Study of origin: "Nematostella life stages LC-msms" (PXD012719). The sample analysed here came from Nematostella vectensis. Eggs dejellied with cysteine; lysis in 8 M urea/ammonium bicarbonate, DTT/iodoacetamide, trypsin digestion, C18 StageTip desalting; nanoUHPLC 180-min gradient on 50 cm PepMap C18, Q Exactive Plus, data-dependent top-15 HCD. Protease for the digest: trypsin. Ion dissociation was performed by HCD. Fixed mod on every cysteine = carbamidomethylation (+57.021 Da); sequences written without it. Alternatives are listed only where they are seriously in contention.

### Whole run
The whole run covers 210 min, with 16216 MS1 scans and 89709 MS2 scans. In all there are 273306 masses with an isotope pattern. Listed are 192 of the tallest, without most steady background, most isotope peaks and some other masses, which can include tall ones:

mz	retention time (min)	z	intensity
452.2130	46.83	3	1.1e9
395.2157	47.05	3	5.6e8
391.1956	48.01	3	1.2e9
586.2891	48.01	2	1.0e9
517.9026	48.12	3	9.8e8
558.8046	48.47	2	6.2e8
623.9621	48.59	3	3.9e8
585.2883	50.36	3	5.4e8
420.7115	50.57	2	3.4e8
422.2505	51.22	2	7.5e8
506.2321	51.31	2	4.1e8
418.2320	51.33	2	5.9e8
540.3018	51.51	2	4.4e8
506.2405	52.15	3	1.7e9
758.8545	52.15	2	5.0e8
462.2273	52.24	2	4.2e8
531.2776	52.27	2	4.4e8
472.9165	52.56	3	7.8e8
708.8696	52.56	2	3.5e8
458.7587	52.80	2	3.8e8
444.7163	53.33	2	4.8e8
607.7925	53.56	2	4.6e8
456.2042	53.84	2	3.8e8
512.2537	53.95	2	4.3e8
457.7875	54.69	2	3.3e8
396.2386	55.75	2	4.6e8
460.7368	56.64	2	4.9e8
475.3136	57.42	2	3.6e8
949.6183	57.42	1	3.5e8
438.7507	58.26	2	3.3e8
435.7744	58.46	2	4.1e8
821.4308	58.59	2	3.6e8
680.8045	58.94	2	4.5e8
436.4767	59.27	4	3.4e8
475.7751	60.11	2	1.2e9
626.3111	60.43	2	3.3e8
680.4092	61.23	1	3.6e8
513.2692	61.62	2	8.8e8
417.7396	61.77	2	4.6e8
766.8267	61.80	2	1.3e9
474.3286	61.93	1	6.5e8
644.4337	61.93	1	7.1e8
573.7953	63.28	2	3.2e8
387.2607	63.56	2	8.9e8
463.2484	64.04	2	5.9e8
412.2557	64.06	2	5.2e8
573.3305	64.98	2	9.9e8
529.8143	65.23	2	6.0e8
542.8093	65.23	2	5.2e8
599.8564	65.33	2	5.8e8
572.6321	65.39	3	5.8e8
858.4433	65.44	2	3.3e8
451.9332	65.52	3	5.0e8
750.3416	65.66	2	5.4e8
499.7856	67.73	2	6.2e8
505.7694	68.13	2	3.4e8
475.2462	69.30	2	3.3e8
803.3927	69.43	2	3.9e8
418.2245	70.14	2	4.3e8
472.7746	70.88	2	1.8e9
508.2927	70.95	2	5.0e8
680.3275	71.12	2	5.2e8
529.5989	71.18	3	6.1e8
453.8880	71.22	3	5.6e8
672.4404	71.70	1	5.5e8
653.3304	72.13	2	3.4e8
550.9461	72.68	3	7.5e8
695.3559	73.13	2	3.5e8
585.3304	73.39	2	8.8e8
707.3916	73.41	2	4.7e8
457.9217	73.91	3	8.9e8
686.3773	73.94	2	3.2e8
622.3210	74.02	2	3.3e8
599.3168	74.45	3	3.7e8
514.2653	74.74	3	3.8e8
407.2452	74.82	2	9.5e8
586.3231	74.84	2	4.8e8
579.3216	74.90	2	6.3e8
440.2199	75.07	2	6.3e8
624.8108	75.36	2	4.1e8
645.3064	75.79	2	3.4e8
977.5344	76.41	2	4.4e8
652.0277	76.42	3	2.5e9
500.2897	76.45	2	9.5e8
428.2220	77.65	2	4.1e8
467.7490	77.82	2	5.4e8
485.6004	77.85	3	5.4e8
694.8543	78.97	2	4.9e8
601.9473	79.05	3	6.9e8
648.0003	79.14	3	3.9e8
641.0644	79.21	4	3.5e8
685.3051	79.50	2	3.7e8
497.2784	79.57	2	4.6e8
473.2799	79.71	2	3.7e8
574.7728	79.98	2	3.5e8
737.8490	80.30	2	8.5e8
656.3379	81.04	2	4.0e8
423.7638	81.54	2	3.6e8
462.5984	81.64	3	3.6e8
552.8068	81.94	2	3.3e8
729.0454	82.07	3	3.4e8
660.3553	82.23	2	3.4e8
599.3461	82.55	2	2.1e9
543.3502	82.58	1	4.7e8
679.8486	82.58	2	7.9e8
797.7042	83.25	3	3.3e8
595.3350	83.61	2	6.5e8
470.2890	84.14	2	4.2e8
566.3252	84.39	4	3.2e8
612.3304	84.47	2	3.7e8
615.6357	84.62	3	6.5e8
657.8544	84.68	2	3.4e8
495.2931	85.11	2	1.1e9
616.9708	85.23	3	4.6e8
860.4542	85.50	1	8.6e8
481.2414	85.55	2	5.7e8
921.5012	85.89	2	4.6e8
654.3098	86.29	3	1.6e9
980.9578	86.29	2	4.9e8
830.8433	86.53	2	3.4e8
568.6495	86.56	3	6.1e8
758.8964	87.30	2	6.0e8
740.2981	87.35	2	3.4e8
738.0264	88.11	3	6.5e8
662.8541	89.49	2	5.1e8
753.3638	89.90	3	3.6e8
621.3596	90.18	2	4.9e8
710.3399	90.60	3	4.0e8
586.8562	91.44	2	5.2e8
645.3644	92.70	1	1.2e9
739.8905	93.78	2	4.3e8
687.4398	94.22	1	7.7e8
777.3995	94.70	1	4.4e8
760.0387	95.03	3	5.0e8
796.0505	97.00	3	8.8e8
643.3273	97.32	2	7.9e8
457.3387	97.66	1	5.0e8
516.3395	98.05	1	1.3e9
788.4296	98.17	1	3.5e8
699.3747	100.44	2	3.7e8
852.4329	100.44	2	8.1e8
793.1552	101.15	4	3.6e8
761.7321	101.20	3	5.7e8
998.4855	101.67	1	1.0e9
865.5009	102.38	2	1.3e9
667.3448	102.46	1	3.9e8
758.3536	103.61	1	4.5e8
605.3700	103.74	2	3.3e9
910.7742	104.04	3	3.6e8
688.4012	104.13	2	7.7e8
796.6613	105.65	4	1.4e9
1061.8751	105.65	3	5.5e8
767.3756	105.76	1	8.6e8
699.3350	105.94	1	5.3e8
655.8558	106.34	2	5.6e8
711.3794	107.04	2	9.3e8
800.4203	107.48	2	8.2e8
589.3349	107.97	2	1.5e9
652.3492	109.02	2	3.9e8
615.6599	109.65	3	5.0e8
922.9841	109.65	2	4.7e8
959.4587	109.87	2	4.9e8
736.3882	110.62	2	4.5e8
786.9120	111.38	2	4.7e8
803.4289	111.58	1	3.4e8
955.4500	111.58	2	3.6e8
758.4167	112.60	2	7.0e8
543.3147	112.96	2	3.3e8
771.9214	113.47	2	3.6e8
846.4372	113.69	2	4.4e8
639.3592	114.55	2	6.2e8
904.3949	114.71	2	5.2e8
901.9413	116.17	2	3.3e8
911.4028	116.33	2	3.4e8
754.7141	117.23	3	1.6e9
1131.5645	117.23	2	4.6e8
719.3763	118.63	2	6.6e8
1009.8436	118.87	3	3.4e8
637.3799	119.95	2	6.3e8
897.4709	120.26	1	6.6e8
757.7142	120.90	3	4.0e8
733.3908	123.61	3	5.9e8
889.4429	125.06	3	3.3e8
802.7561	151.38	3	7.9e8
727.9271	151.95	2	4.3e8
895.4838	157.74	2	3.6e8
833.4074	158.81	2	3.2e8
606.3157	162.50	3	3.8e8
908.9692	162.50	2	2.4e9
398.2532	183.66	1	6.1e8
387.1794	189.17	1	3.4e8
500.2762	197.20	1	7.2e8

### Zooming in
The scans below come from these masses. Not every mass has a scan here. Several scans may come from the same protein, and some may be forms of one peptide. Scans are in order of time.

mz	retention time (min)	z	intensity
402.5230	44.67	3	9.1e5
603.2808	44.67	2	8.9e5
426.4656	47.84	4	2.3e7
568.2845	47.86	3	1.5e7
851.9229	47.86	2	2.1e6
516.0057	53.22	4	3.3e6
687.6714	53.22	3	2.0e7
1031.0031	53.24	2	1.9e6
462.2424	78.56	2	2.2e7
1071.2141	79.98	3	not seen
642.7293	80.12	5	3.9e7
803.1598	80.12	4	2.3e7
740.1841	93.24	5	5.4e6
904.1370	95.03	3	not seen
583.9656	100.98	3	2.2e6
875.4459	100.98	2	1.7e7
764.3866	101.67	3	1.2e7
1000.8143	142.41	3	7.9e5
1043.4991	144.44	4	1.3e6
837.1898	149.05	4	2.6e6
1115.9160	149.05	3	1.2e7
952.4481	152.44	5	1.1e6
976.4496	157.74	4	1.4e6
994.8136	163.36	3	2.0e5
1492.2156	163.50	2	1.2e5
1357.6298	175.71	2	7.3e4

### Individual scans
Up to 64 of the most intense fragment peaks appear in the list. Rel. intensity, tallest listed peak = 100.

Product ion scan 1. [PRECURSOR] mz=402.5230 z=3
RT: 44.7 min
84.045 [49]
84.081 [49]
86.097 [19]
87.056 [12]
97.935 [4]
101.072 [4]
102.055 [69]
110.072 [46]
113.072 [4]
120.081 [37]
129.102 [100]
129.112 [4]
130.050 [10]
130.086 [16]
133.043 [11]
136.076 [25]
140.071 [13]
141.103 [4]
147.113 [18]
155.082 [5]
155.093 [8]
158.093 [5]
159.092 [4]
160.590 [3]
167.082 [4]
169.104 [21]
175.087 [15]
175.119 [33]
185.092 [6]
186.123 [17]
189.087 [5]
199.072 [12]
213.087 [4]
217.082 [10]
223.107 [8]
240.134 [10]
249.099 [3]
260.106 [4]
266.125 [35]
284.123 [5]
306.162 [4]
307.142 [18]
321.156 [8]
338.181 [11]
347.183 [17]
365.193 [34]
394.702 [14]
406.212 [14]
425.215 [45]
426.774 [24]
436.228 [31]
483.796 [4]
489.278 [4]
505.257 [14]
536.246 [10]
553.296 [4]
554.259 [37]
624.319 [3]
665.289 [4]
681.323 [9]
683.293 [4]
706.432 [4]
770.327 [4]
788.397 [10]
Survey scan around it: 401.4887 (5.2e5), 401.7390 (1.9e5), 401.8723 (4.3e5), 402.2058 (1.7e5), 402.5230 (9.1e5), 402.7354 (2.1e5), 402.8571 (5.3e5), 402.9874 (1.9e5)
Identified fragments:
84.045,E-H2O immonium
101.072,Q immonium
102.055,E immonium
110.072,H immonium
129.112,R immonium
136.076,Y immonium
158.093,y1-NH3
175.119,y1
249.099,b2-NH3
266.125,b2
321.156,y2-NH3
338.181,y2
347.183,b3-H2O
365.193,b3
425.215,y3
436.228,b4
505.257,b5-H2O
536.246,y4-H2O
554.259,y4
665.289,y5-H2O
683.293,y5
770.327,y6
Best candidate: HQVASEESYR
Confidence in the match: 99%

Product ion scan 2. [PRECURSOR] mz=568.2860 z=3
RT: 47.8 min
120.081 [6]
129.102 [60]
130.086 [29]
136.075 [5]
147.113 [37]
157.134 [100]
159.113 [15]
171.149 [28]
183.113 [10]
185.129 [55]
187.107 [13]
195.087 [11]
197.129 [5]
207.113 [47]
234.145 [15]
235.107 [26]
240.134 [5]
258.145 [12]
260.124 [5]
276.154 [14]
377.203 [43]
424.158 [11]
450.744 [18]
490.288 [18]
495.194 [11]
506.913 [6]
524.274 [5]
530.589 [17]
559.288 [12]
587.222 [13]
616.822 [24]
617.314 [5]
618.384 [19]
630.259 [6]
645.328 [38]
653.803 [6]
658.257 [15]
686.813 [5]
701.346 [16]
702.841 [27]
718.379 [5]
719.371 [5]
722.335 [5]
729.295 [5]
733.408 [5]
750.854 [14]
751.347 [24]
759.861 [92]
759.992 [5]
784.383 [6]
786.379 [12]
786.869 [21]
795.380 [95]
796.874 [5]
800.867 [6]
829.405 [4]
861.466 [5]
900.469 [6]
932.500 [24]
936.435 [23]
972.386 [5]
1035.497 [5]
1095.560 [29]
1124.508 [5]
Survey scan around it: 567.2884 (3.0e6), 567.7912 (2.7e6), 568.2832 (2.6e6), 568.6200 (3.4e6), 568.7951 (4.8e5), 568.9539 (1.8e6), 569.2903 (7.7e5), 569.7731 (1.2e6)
Identified fragments:
129.102,y1-H2O
130.086,y1-NH3
136.075,Y immonium
147.113,y1
157.134,a2
185.129,b2
195.087,int GH
207.113,int YA-CO
235.107,int YA
258.145,y2-H2O
276.154,y2
377.203,y3
424.158,int NDGH
490.288,y4
506.913,y13+++
530.589,y14+++
616.822,y10++
618.384,y5
645.328,y11++
702.841,y12++
733.408,y6
750.854,y13-H2O++
751.347,y13-NH3++
759.861,y13++
786.379,y14-H2O++
786.869,y14-NH3++
795.380,y14++
861.466,y7
932.500,y8
1095.560,y9
Best candidate: LANDGHYAQDKITEK
Confidence in the match: 99%

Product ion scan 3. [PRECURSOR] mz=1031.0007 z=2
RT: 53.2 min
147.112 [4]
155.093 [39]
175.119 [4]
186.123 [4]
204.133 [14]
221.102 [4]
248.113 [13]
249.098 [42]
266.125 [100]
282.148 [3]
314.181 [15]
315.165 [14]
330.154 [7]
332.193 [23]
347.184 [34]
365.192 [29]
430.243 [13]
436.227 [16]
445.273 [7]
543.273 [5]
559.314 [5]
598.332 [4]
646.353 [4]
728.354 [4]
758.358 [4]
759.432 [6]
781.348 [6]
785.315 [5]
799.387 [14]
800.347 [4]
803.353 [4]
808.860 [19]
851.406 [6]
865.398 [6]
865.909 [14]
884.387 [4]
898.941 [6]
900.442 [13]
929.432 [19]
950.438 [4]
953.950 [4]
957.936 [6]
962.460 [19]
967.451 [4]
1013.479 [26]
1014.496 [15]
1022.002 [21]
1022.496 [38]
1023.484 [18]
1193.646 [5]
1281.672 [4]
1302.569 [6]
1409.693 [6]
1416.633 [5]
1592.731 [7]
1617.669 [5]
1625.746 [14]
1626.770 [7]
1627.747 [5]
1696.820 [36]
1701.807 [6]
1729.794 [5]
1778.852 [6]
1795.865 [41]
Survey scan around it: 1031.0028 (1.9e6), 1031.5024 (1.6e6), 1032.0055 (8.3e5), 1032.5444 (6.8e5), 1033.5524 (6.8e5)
Against scan 1, this peptide measures about 855.44 Da heavier. Recurring here: scan 1's b2, b3 and b4. Shifted by that mass: scan 1's y2 to 1193.646 (y10 here), y4 to 1409.693 (y12 here), y6 to 1625.746 (y14 here).
Identified fragments:
147.112,y1
186.123,y2-H2O
204.133,y2
248.113,b2-H2O
249.098,b2-NH3
266.125,b2
314.181,y3-H2O
315.165,y3-NH3
332.193,y3
347.184,b3-H2O
365.192,b3
436.227,b4
445.273,y4
559.314,y5
646.353,y6
759.432,y7
781.348,b7
800.347,b14-NH3++
808.860,b14++
865.398,b15++
929.432,b16++
953.950,y17-NH3++
957.936,b17++
962.460,y17++
1022.002,precursor-H2O++
1022.496,precursor-NH3++
1193.646,y10
1302.569,b11
1409.693,y12
1625.746,y14
1696.820,y15
1701.807,a15
1729.794,b15
1778.852,y16-NH3
1795.865,y16
Best candidate: HQVASEESYRDLSNIQGK
Confidence in the match: 99%

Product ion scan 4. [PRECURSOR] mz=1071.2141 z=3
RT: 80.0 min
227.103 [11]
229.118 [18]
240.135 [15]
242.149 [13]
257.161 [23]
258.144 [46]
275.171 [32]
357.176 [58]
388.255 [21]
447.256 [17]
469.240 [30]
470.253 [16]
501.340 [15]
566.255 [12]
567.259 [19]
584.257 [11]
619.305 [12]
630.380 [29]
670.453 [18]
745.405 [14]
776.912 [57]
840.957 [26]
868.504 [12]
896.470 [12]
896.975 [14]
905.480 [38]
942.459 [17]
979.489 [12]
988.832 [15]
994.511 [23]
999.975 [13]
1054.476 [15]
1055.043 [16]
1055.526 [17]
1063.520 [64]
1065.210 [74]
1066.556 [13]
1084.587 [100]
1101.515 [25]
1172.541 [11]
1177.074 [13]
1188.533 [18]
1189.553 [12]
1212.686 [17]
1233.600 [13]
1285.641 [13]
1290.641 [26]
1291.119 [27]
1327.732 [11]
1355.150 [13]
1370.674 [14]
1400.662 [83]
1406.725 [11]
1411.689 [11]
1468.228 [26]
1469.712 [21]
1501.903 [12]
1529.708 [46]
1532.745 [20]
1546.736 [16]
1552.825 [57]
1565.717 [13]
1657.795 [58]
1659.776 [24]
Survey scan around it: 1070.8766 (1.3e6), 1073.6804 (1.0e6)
Identified fragments:
227.103,int PE
229.118,b2
242.149,int QI
257.161,y2-H2O
258.144,y2-NH3
275.171,y2
357.176,b3
388.255,y3
469.240,int KPEN
470.253,b4
501.340,y4
584.257,int PEIDE
630.380,y5
745.405,y6
776.912,y13++
840.957,y14++
896.470,y15-H2O++
896.975,y15-NH3++
905.480,y15++
942.459,b17++
994.511,y26+++
1055.043,y18++
1063.520,b19++
1084.587,y9
1101.515,b10
1212.686,y10
1285.641,b12
1290.641,b23++
1355.150,b24++
1370.674,y24++
1400.662,b13
1411.689,b25++
1468.228,b26++
1529.708,b14
1552.825,y13
1657.795,b15
Best candidate: LDQISESGRDLADEKPENKPEIDELLQK selected as M+2
Confidence in the match: 99%

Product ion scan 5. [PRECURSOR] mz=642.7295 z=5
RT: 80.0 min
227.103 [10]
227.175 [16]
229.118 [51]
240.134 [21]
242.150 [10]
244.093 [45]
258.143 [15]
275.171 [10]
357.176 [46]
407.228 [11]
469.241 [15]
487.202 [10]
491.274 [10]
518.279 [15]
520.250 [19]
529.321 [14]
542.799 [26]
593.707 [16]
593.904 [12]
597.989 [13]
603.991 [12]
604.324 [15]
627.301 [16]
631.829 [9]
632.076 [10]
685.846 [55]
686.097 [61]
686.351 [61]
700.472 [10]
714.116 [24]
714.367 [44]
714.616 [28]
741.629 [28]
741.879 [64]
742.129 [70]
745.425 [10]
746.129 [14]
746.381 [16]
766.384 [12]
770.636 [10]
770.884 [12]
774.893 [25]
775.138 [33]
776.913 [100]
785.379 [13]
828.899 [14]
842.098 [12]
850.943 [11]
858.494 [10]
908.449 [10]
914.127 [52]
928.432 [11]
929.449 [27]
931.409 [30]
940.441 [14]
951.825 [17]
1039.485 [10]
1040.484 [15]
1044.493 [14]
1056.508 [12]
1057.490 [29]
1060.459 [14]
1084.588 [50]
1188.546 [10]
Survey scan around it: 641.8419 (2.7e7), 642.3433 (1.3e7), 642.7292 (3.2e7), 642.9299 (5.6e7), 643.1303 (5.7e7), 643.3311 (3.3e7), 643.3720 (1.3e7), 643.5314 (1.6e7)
Identified fragments:
229.118,b2
258.143,y2-NH3
275.171,y2
357.176,b3
469.241,int KPEN
487.202,int EIDE
518.279,y13+++
542.799,y9++
603.991,y15+++
604.324,y15+++ isotope
776.913,y13++
842.098,y22+++
858.494,y7
914.127,y24+++
951.825,y25+++
1084.588,y9
Best candidate: LDQISESGRDLADEKPENKPEIDELLQK
Confidence in the match: 90%

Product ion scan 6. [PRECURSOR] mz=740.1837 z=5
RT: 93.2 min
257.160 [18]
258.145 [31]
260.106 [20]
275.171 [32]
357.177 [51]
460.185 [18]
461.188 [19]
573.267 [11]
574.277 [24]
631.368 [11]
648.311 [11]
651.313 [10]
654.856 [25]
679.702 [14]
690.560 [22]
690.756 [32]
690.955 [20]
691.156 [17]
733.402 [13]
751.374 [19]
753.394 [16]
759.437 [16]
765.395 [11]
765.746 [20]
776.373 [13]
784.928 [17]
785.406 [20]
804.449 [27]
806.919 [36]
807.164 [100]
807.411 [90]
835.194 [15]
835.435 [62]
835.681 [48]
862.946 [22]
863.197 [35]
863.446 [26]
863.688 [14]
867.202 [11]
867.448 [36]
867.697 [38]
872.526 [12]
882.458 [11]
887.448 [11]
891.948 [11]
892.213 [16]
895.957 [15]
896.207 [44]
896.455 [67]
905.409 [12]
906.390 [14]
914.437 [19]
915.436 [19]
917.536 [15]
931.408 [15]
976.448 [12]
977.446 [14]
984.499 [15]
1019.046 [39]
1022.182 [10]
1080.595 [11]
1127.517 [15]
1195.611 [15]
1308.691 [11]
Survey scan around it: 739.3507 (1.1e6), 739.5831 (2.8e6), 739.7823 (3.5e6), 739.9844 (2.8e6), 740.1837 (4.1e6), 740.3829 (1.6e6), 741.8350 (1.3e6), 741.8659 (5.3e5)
Identified fragments:
257.160,y2-H2O
258.145,y2-NH3
275.171,y2
357.177,b3
631.368,y5
679.702,y17+++
759.437,y6
784.928,y13++
872.526,y7
1019.046,y17++
Best candidate: LDQISESGRDLADEKPENKPEIDELLQKLDQK selected as M+3
Confidence in the match: 60%

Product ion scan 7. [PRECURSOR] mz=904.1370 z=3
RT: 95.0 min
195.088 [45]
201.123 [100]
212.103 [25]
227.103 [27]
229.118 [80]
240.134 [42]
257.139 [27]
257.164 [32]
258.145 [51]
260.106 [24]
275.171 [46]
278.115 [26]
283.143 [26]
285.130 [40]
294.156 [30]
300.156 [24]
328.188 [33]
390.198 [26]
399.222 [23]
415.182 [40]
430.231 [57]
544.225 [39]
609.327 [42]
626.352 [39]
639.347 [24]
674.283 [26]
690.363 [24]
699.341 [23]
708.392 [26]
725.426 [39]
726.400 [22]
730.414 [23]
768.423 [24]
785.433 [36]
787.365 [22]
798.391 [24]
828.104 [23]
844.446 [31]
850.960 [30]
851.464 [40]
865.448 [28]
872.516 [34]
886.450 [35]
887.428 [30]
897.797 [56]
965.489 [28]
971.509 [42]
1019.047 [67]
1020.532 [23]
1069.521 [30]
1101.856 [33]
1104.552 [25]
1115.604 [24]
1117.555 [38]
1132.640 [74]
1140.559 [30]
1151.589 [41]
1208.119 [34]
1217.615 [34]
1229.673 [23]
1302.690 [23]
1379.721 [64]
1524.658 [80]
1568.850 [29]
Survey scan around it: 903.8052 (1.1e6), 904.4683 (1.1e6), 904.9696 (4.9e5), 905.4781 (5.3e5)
Identified fragments:
201.123,a2
229.118,b2
258.145,y2-NH3
275.171,y2
300.156,b3
390.198,y3
415.182,b4
544.225,b5
872.516,y7
897.797,precursor-NH3+++
1019.047,y17++
1140.559,b10
1151.589,b20-NH3++
1217.615,b21++
1229.673,y10
1568.850,y13
Best candidate: DLADEKPENKPEIDELLQKLDQK selected as M+2
Confidence in the match: 90%

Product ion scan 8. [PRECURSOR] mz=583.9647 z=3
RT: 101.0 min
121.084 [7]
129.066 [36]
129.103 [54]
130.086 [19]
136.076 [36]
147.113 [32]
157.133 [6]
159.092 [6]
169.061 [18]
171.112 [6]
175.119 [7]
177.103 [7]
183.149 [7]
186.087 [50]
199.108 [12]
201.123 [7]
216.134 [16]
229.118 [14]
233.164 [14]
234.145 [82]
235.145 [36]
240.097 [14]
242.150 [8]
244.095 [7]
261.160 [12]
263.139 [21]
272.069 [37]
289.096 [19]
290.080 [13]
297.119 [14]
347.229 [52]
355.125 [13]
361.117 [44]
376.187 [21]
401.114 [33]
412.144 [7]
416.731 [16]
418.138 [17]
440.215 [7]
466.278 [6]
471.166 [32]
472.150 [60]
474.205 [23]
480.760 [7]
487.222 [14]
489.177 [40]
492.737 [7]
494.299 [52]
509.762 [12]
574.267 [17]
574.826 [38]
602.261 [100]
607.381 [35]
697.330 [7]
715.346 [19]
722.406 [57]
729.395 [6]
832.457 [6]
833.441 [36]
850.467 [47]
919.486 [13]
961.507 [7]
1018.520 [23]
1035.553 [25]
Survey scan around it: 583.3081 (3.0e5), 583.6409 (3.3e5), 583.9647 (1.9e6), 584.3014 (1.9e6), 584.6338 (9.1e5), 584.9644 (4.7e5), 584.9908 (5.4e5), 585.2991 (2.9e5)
Identified fragments:
129.103,y1-H2O
130.086,y1-NH3
147.113,y1
171.112,int LG
186.087,int GQ
201.123,int LS
216.134,y2-H2O
229.118,int DL
233.164,int LF-CO
234.145,y2
244.095,int QD
261.160,int LF
272.069,b2-NH3
289.096,b2
290.080,int CE
347.229,y3
361.117,int CEA
376.187,int DLF
401.114,b3-NH3
416.731,y7-H2O++
418.138,b3
471.166,b4-H2O
472.150,b4-NH3
474.205,int CEAL
480.760,y8-H2O++
489.177,b4
494.299,y4
509.762,y9-NH3++
574.267,a5
602.261,b5
607.381,y5
697.330,b6-H2O
715.346,b6
722.406,y6
832.457,y7-H2O
833.441,y7-NH3
850.467,y7
961.507,y8-NH3
1018.520,y9-NH3
1035.553,y9
Best candidate: QCEALLGQQDLFLSK
Confidence in the match: 99%

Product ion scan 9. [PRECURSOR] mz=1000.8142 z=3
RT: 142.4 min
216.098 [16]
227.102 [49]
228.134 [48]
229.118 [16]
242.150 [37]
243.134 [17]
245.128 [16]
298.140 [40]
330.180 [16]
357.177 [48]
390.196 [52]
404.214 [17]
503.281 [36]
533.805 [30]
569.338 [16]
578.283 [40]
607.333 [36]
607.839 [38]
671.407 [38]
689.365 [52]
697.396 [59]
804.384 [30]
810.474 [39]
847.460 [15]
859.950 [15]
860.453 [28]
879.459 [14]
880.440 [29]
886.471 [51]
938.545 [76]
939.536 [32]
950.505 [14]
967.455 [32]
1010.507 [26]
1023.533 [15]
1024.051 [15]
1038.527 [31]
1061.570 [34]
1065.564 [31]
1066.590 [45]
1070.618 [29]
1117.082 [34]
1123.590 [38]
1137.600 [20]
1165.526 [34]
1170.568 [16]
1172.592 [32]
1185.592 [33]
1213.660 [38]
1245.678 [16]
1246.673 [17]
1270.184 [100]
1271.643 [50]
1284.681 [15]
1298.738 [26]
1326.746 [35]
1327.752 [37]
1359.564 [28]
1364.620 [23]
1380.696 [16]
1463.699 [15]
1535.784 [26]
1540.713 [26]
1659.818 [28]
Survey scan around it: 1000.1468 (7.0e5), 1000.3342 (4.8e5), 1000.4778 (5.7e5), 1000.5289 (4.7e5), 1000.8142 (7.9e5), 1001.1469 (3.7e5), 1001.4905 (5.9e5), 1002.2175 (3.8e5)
Identified fragments:
357.177,int IQD
390.196,y3
503.281,y4
533.805,b9++
569.338,b5
607.333,b10++
607.839,b10++ isotope
689.365,y5
697.396,b6
804.384,y6
810.474,b7
938.545,b8
967.455,y7
1066.590,b9
1213.660,b10
1326.746,b11
1327.752,b11 isotope
Best candidate: LRDALQLQQFIQDAEDM[+15.9949]YDWLNEK selected as M+2
Confidence in the match: 98%

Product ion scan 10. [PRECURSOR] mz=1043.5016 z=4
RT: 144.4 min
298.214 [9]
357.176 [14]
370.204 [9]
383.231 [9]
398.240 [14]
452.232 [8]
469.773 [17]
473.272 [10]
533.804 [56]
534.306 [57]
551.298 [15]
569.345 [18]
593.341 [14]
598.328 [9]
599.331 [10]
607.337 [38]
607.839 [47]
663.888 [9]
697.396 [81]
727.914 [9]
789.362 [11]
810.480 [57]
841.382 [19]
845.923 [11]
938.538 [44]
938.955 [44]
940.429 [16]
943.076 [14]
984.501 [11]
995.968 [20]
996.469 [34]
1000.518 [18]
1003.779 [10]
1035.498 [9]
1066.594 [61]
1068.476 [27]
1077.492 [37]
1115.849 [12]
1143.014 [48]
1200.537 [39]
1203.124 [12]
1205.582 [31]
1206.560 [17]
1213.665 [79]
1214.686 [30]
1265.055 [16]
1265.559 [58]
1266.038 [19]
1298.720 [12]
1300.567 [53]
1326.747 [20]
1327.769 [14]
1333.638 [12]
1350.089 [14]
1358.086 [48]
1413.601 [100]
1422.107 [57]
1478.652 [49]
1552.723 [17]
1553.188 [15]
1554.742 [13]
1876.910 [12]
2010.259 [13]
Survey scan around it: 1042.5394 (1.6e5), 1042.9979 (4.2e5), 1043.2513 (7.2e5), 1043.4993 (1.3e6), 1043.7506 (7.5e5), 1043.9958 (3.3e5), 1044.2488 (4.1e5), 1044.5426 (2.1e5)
Identified fragments:
357.176,int IQD
370.204,int QLQ
469.773,b8++
533.804,b9++
534.306,b9++ isotope
569.345,b5
598.328,b10-H2O++
607.337,b10++
607.839,b10++ isotope
663.888,b11++
697.396,b6
727.914,b12++
810.480,b7
938.538,b8
940.429,y8
995.968,y16++
996.469,y16++ isotope
1066.594,b9
1068.476,y9
1077.492,y17++
1143.014,y18++
1200.537,y19++
1213.665,b10
1265.055,y20++
1265.559,y20++ isotope
1300.567,y21++
1326.747,b11
1333.638,y11
1358.086,y22++
1413.601,y23-NH3++
1422.107,y23++
1478.652,y24++
Best candidate: LRDALQLQQFIQDAEDMYDWLNEKHQVASEESYR selected as M+2
Confidence in the match: 99%

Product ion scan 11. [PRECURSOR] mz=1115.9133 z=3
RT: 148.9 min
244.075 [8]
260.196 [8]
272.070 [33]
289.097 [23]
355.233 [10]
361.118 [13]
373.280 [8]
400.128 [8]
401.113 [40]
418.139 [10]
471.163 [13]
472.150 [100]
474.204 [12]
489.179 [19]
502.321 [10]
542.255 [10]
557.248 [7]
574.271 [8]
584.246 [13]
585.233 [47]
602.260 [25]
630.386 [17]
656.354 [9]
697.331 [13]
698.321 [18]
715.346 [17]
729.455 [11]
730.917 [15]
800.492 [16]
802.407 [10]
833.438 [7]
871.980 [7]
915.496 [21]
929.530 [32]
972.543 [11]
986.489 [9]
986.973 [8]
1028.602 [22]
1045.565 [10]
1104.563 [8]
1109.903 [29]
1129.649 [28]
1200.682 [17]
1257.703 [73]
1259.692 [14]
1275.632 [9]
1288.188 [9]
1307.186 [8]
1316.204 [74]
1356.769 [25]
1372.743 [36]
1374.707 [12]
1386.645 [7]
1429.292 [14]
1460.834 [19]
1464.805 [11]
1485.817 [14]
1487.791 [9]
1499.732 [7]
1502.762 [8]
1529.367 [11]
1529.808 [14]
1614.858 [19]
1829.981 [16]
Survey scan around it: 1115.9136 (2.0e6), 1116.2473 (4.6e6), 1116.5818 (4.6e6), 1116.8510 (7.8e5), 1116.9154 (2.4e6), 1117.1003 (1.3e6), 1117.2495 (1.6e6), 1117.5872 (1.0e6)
Relative to scan 8, this peptide measures about 1595.85 Da heavier. Recurring here: that scan's b2, b3, b4, b5 and b6. Shifted by that mass: that scan's y2 to 1829.981 (y17 here).
Identified fragments:
260.196,y2
272.070,b2-NH3
289.097,b2
355.233,int ALLG
361.118,int CEA
373.280,y3
400.128,b3-H2O
401.113,b3-NH3
418.139,b3
471.163,b4-H2O
472.150,b4-NH3
474.204,int CEAL
489.179,b4
502.321,y4
584.246,b5-H2O
585.233,b5-NH3
602.260,b5
630.386,y5
697.331,b6-H2O
698.321,b6-NH3
715.346,b6
729.455,y6
800.492,y7
871.980,y16++
915.496,y17++
929.530,y8
986.489,b17-H2O++
986.973,b17-NH3++
1028.602,y9
1045.565,y19++
1109.903,precursor-H2O+++
1129.649,y10
1200.682,y11
1257.703,y12
1307.186,y24-H2O++
1316.204,y24++
1356.769,y13
1372.743,y25++
1386.645,b12-NH3
1429.292,y26++
1464.805,y27++
1485.817,y14
1499.732,b13-NH3
1614.858,y15
1829.981,y17
Best candidate: QCEALLGQQDLFLSKEEVGATVEAVQELIK
Confidence in the match: 99%

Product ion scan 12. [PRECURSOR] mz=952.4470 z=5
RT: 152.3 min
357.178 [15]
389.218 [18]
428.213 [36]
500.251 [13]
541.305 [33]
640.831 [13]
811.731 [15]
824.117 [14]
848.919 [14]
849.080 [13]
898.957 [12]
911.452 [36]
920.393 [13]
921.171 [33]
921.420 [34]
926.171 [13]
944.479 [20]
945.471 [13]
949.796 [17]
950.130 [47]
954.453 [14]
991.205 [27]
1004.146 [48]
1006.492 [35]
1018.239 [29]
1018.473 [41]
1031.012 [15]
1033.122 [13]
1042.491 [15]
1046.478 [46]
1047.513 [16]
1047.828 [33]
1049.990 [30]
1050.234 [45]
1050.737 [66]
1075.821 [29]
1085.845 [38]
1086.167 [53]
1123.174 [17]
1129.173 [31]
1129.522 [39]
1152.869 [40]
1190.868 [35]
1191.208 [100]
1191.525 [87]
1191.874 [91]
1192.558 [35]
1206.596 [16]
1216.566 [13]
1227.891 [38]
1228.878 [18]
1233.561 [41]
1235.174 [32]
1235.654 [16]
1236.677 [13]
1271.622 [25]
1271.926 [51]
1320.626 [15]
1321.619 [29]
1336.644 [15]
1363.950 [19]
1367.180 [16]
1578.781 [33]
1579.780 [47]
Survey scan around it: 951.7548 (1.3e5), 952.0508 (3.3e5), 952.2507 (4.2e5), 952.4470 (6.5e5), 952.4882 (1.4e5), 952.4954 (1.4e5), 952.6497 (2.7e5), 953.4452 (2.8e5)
Identified fragments:
357.178,int IQD
389.218,int QFI
428.213,b4
541.305,b5
640.831,y11++
811.731,y21+++
848.919,y15++
911.452,y23+++
944.479,b8
949.796,y24+++
950.130,y24+++ isotope
1004.146,y25+++
1031.012,y18++
1047.828,y26+++
1086.167,y27+++
1129.173,y28+++
1152.869,y29+++
1191.208,y30+++
1320.626,y33+++
Best candidate: DALQLQQFIQDAEDMYDWLN[+0.9840]EKHQVASEESYRDLSNIQGK selected as M+2
Confidence in the match: 30%
Runners-up: DALQLQQ[+0.9840]FIQDAEDMYDWLNEKHQVASEESYRDLSNIQGK selected as M+2 - 15%; DALQLQ[+0.9840]QFIQDAEDMYDWLNEKHQVASEESYRDLSNIQGK selected as M+2 - 15%; DALQLQQFIQ[+0.9840]DAEDMYDWLNEKHQVASEESYRDLSNIQGK selected as M+2 - 10%

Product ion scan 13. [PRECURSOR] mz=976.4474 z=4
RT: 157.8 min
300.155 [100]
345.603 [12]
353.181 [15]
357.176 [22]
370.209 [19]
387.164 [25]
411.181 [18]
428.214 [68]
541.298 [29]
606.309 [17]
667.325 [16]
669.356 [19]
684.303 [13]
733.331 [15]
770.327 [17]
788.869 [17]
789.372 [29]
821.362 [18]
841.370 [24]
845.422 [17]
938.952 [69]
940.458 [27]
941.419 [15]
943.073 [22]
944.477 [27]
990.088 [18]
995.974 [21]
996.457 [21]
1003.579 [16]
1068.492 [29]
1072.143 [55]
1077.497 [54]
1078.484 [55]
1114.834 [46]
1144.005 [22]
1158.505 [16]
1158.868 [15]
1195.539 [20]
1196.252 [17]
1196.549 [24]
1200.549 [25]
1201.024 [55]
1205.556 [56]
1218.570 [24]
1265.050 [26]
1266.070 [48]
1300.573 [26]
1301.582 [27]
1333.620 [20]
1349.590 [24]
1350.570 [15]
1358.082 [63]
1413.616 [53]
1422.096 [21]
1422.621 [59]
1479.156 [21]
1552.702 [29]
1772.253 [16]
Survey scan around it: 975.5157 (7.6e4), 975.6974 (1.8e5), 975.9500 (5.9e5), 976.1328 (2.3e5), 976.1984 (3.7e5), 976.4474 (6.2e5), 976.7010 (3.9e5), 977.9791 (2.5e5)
Identified fragments:
300.155,b3
357.176,int LNE
370.209,int QLQ
411.181,b4-NH3
428.214,b4
541.298,b5
667.325,y11++
669.356,b6
770.327,y6
788.869,y13++
789.372,y13++ isotope
841.370,y7
845.422,y14++
944.477,b8
995.974,y16++
1068.492,y9
1077.497,y17++
1200.549,y19++
1205.556,y10
1265.050,y20++
1300.573,y21++
1349.590,y22-NH3++
1358.082,y22++
1413.616,y23-H2O++
1422.621,y23++
1479.156,y24++
1552.702,y25++
Best candidate: DALQLQQFIQ[+0.9840]DAEDMYDWLNEKHQVASEESYR selected as M+2
Confidence in the match: 70%
Runners-up: DALQLQQFIQDAEDMYDWLNEKHQVASEESYR selected as M+3 - 15%
Either deamidation, or the instrument picked a heavier isotope.

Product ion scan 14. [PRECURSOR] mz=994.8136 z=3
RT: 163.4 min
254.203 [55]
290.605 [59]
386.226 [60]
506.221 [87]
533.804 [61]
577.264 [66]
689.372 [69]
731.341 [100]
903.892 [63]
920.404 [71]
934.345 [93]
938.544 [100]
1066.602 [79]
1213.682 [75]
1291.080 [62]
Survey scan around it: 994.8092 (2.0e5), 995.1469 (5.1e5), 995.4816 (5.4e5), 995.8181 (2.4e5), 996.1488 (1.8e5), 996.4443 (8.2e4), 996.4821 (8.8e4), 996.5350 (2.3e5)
Identified fragments:
533.804,b9++
938.544,b8
1066.602,b9
1213.682,b10
Best candidate: LRDALQLQQFIQDAEDMYDWLNEK
Confidence in the match: 60%

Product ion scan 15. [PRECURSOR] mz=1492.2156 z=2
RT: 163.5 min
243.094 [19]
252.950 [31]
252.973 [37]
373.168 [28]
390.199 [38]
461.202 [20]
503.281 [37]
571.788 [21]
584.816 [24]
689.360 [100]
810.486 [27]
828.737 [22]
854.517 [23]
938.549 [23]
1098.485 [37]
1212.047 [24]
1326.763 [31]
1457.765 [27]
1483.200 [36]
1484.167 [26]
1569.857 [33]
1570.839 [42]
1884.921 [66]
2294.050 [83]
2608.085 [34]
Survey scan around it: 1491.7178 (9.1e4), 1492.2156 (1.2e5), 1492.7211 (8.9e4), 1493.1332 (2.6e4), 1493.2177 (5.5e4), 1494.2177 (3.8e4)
Identified fragments:
373.168,y3-NH3
390.199,y3
503.281,y4
689.360,y5
810.486,b7
938.549,b8
1098.485,y8
1326.763,b11
1483.200,precursor-NH3++
1569.857,b13
1884.921,b16
2294.050,b19
Best candidate: LRDALQLQQFIQDAEDMYDWLNEK selected as M+1
Confidence in the match: 90%

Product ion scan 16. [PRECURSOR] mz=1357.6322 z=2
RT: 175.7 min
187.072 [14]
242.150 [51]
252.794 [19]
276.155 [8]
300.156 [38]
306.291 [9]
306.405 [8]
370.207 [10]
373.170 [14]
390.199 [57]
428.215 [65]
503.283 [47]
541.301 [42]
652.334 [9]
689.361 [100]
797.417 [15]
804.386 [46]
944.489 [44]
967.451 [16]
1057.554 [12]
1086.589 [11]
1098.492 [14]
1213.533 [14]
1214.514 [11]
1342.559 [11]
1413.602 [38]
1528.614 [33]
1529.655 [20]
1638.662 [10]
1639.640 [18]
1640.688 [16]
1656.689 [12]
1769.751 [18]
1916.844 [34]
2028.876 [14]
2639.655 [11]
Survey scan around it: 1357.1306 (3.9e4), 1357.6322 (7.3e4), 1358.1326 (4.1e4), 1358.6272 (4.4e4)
Identified fragments:
187.072,b2
242.150,int LQ
276.155,y2
300.156,b3
370.207,int QLQ
373.170,y3-NH3
390.199,y3
428.215,b4
503.283,y4
541.301,b5
652.334,b6-NH3
689.361,y5
797.417,b7
804.386,y6
944.489,b8
967.451,y7
1098.492,y8
1213.533,y9
1342.559,y10
1413.602,y11
1528.614,y12
1638.662,y13-H2O
1639.640,y13-NH3
1656.689,y13
1769.751,y14
1916.844,y15
Best candidate: DALQLQQFIQDAEDMYDWLNEK selected as M+1
Confidence in the match: 99%

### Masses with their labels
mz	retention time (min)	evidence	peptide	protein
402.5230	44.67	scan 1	HQVASEESYR	Spectrin beta chain (A7S1C0)
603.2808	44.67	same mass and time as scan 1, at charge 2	HQVASEESYR	Spectrin beta chain (A7S1C0)
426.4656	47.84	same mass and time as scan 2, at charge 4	LANDGHYAQDKITEK	Spectrin beta chain (A7S1C0)
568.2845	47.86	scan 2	LANDGHYAQDKITEK	Spectrin beta chain (A7S1C0)
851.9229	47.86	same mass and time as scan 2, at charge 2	LANDGHYAQDKITEK	Spectrin beta chain (A7S1C0)
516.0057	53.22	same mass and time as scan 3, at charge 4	HQVASEESYRDLSNIQGK	Spectrin beta chain (A7S1C0)
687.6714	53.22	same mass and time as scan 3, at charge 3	HQVASEESYRDLSNIQGK	Spectrin beta chain (A7S1C0)
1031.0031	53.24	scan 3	HQVASEESYRDLSNIQGK	Spectrin beta chain (A7S1C0)
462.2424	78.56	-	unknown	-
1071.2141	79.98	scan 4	LDQISESGRDLADEKPENKPEIDELLQK selected as M+2	Spectrin beta chain (A7S1C0)
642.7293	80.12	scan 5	LDQISESGRDLADEKPENKPEIDELLQK	Spectrin beta chain (A7S1C0)
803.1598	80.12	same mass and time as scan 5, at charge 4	LDQISESGRDLADEKPENKPEIDELLQK	Spectrin beta chain (A7S1C0)
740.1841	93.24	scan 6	LDQISESGRDLADEKPENKPEIDELLQKLDQK selected as M+3 (uncertain)	Spectrin beta chain (A7S1C0), if the peptide is right
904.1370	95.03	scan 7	DLADEKPENKPEIDELLQKLDQK selected as M+2	Spectrin beta chain (A7S1C0)
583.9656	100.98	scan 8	QCEALLGQQDLFLSK	Spectrin beta chain (A7S1C0)
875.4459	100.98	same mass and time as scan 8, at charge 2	QCEALLGQQDLFLSK	Spectrin beta chain (A7S1C0)
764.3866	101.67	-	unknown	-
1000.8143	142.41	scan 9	LRDALQLQQFIQDAEDM[+15.9949]YDWLNEK selected as M+2	Spectrin beta chain (A7S1C0)
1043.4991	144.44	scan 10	LRDALQLQQFIQDAEDMYDWLNEKHQVASEESYR selected as M+2	Spectrin beta chain (A7S1C0)
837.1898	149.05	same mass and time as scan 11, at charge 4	QCEALLGQQDLFLSKEEVGATVEAVQELIK	Spectrin beta chain (A7S1C0)
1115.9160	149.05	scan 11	QCEALLGQQDLFLSKEEVGATVEAVQELIK	Spectrin beta chain (A7S1C0)
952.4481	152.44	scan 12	DALQLQQFIQDAEDMYDWLN[+0.9840]EKHQVASEESYRDLSNIQGK selected as M+2 (only a guess)	Spectrin beta chain (A7S1C0), if the peptide is right
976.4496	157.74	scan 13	DALQLQQFIQ[+0.9840]DAEDMYDWLNEKHQVASEESYR selected as M+2 (uncertain)	Spectrin beta chain (A7S1C0)
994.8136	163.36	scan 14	LRDALQLQQFIQDAEDMYDWLNEK (uncertain)	Spectrin beta chain (A7S1C0), if the peptide is right
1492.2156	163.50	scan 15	LRDALQLQQFIQDAEDMYDWLNEK selected as M+1	Spectrin beta chain (A7S1C0)
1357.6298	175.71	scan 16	DALQLQQFIQDAEDMYDWLNEK selected as M+1	Spectrin beta chain (A7S1C0)

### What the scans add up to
- Scans 1, 2, 3, 4, 5, 7, 8, 9, 10, 11, 13, 15 and 16: 11 peptides of Spectrin beta chain (NEMVEDRAFT_v1g165235, A7S1C0). These scans cover residues 1160-1189, 1215-1229, 1251-1292 and 1310-1341 of its 2297 residues. Scans 6, 12 and 14 may belong here too.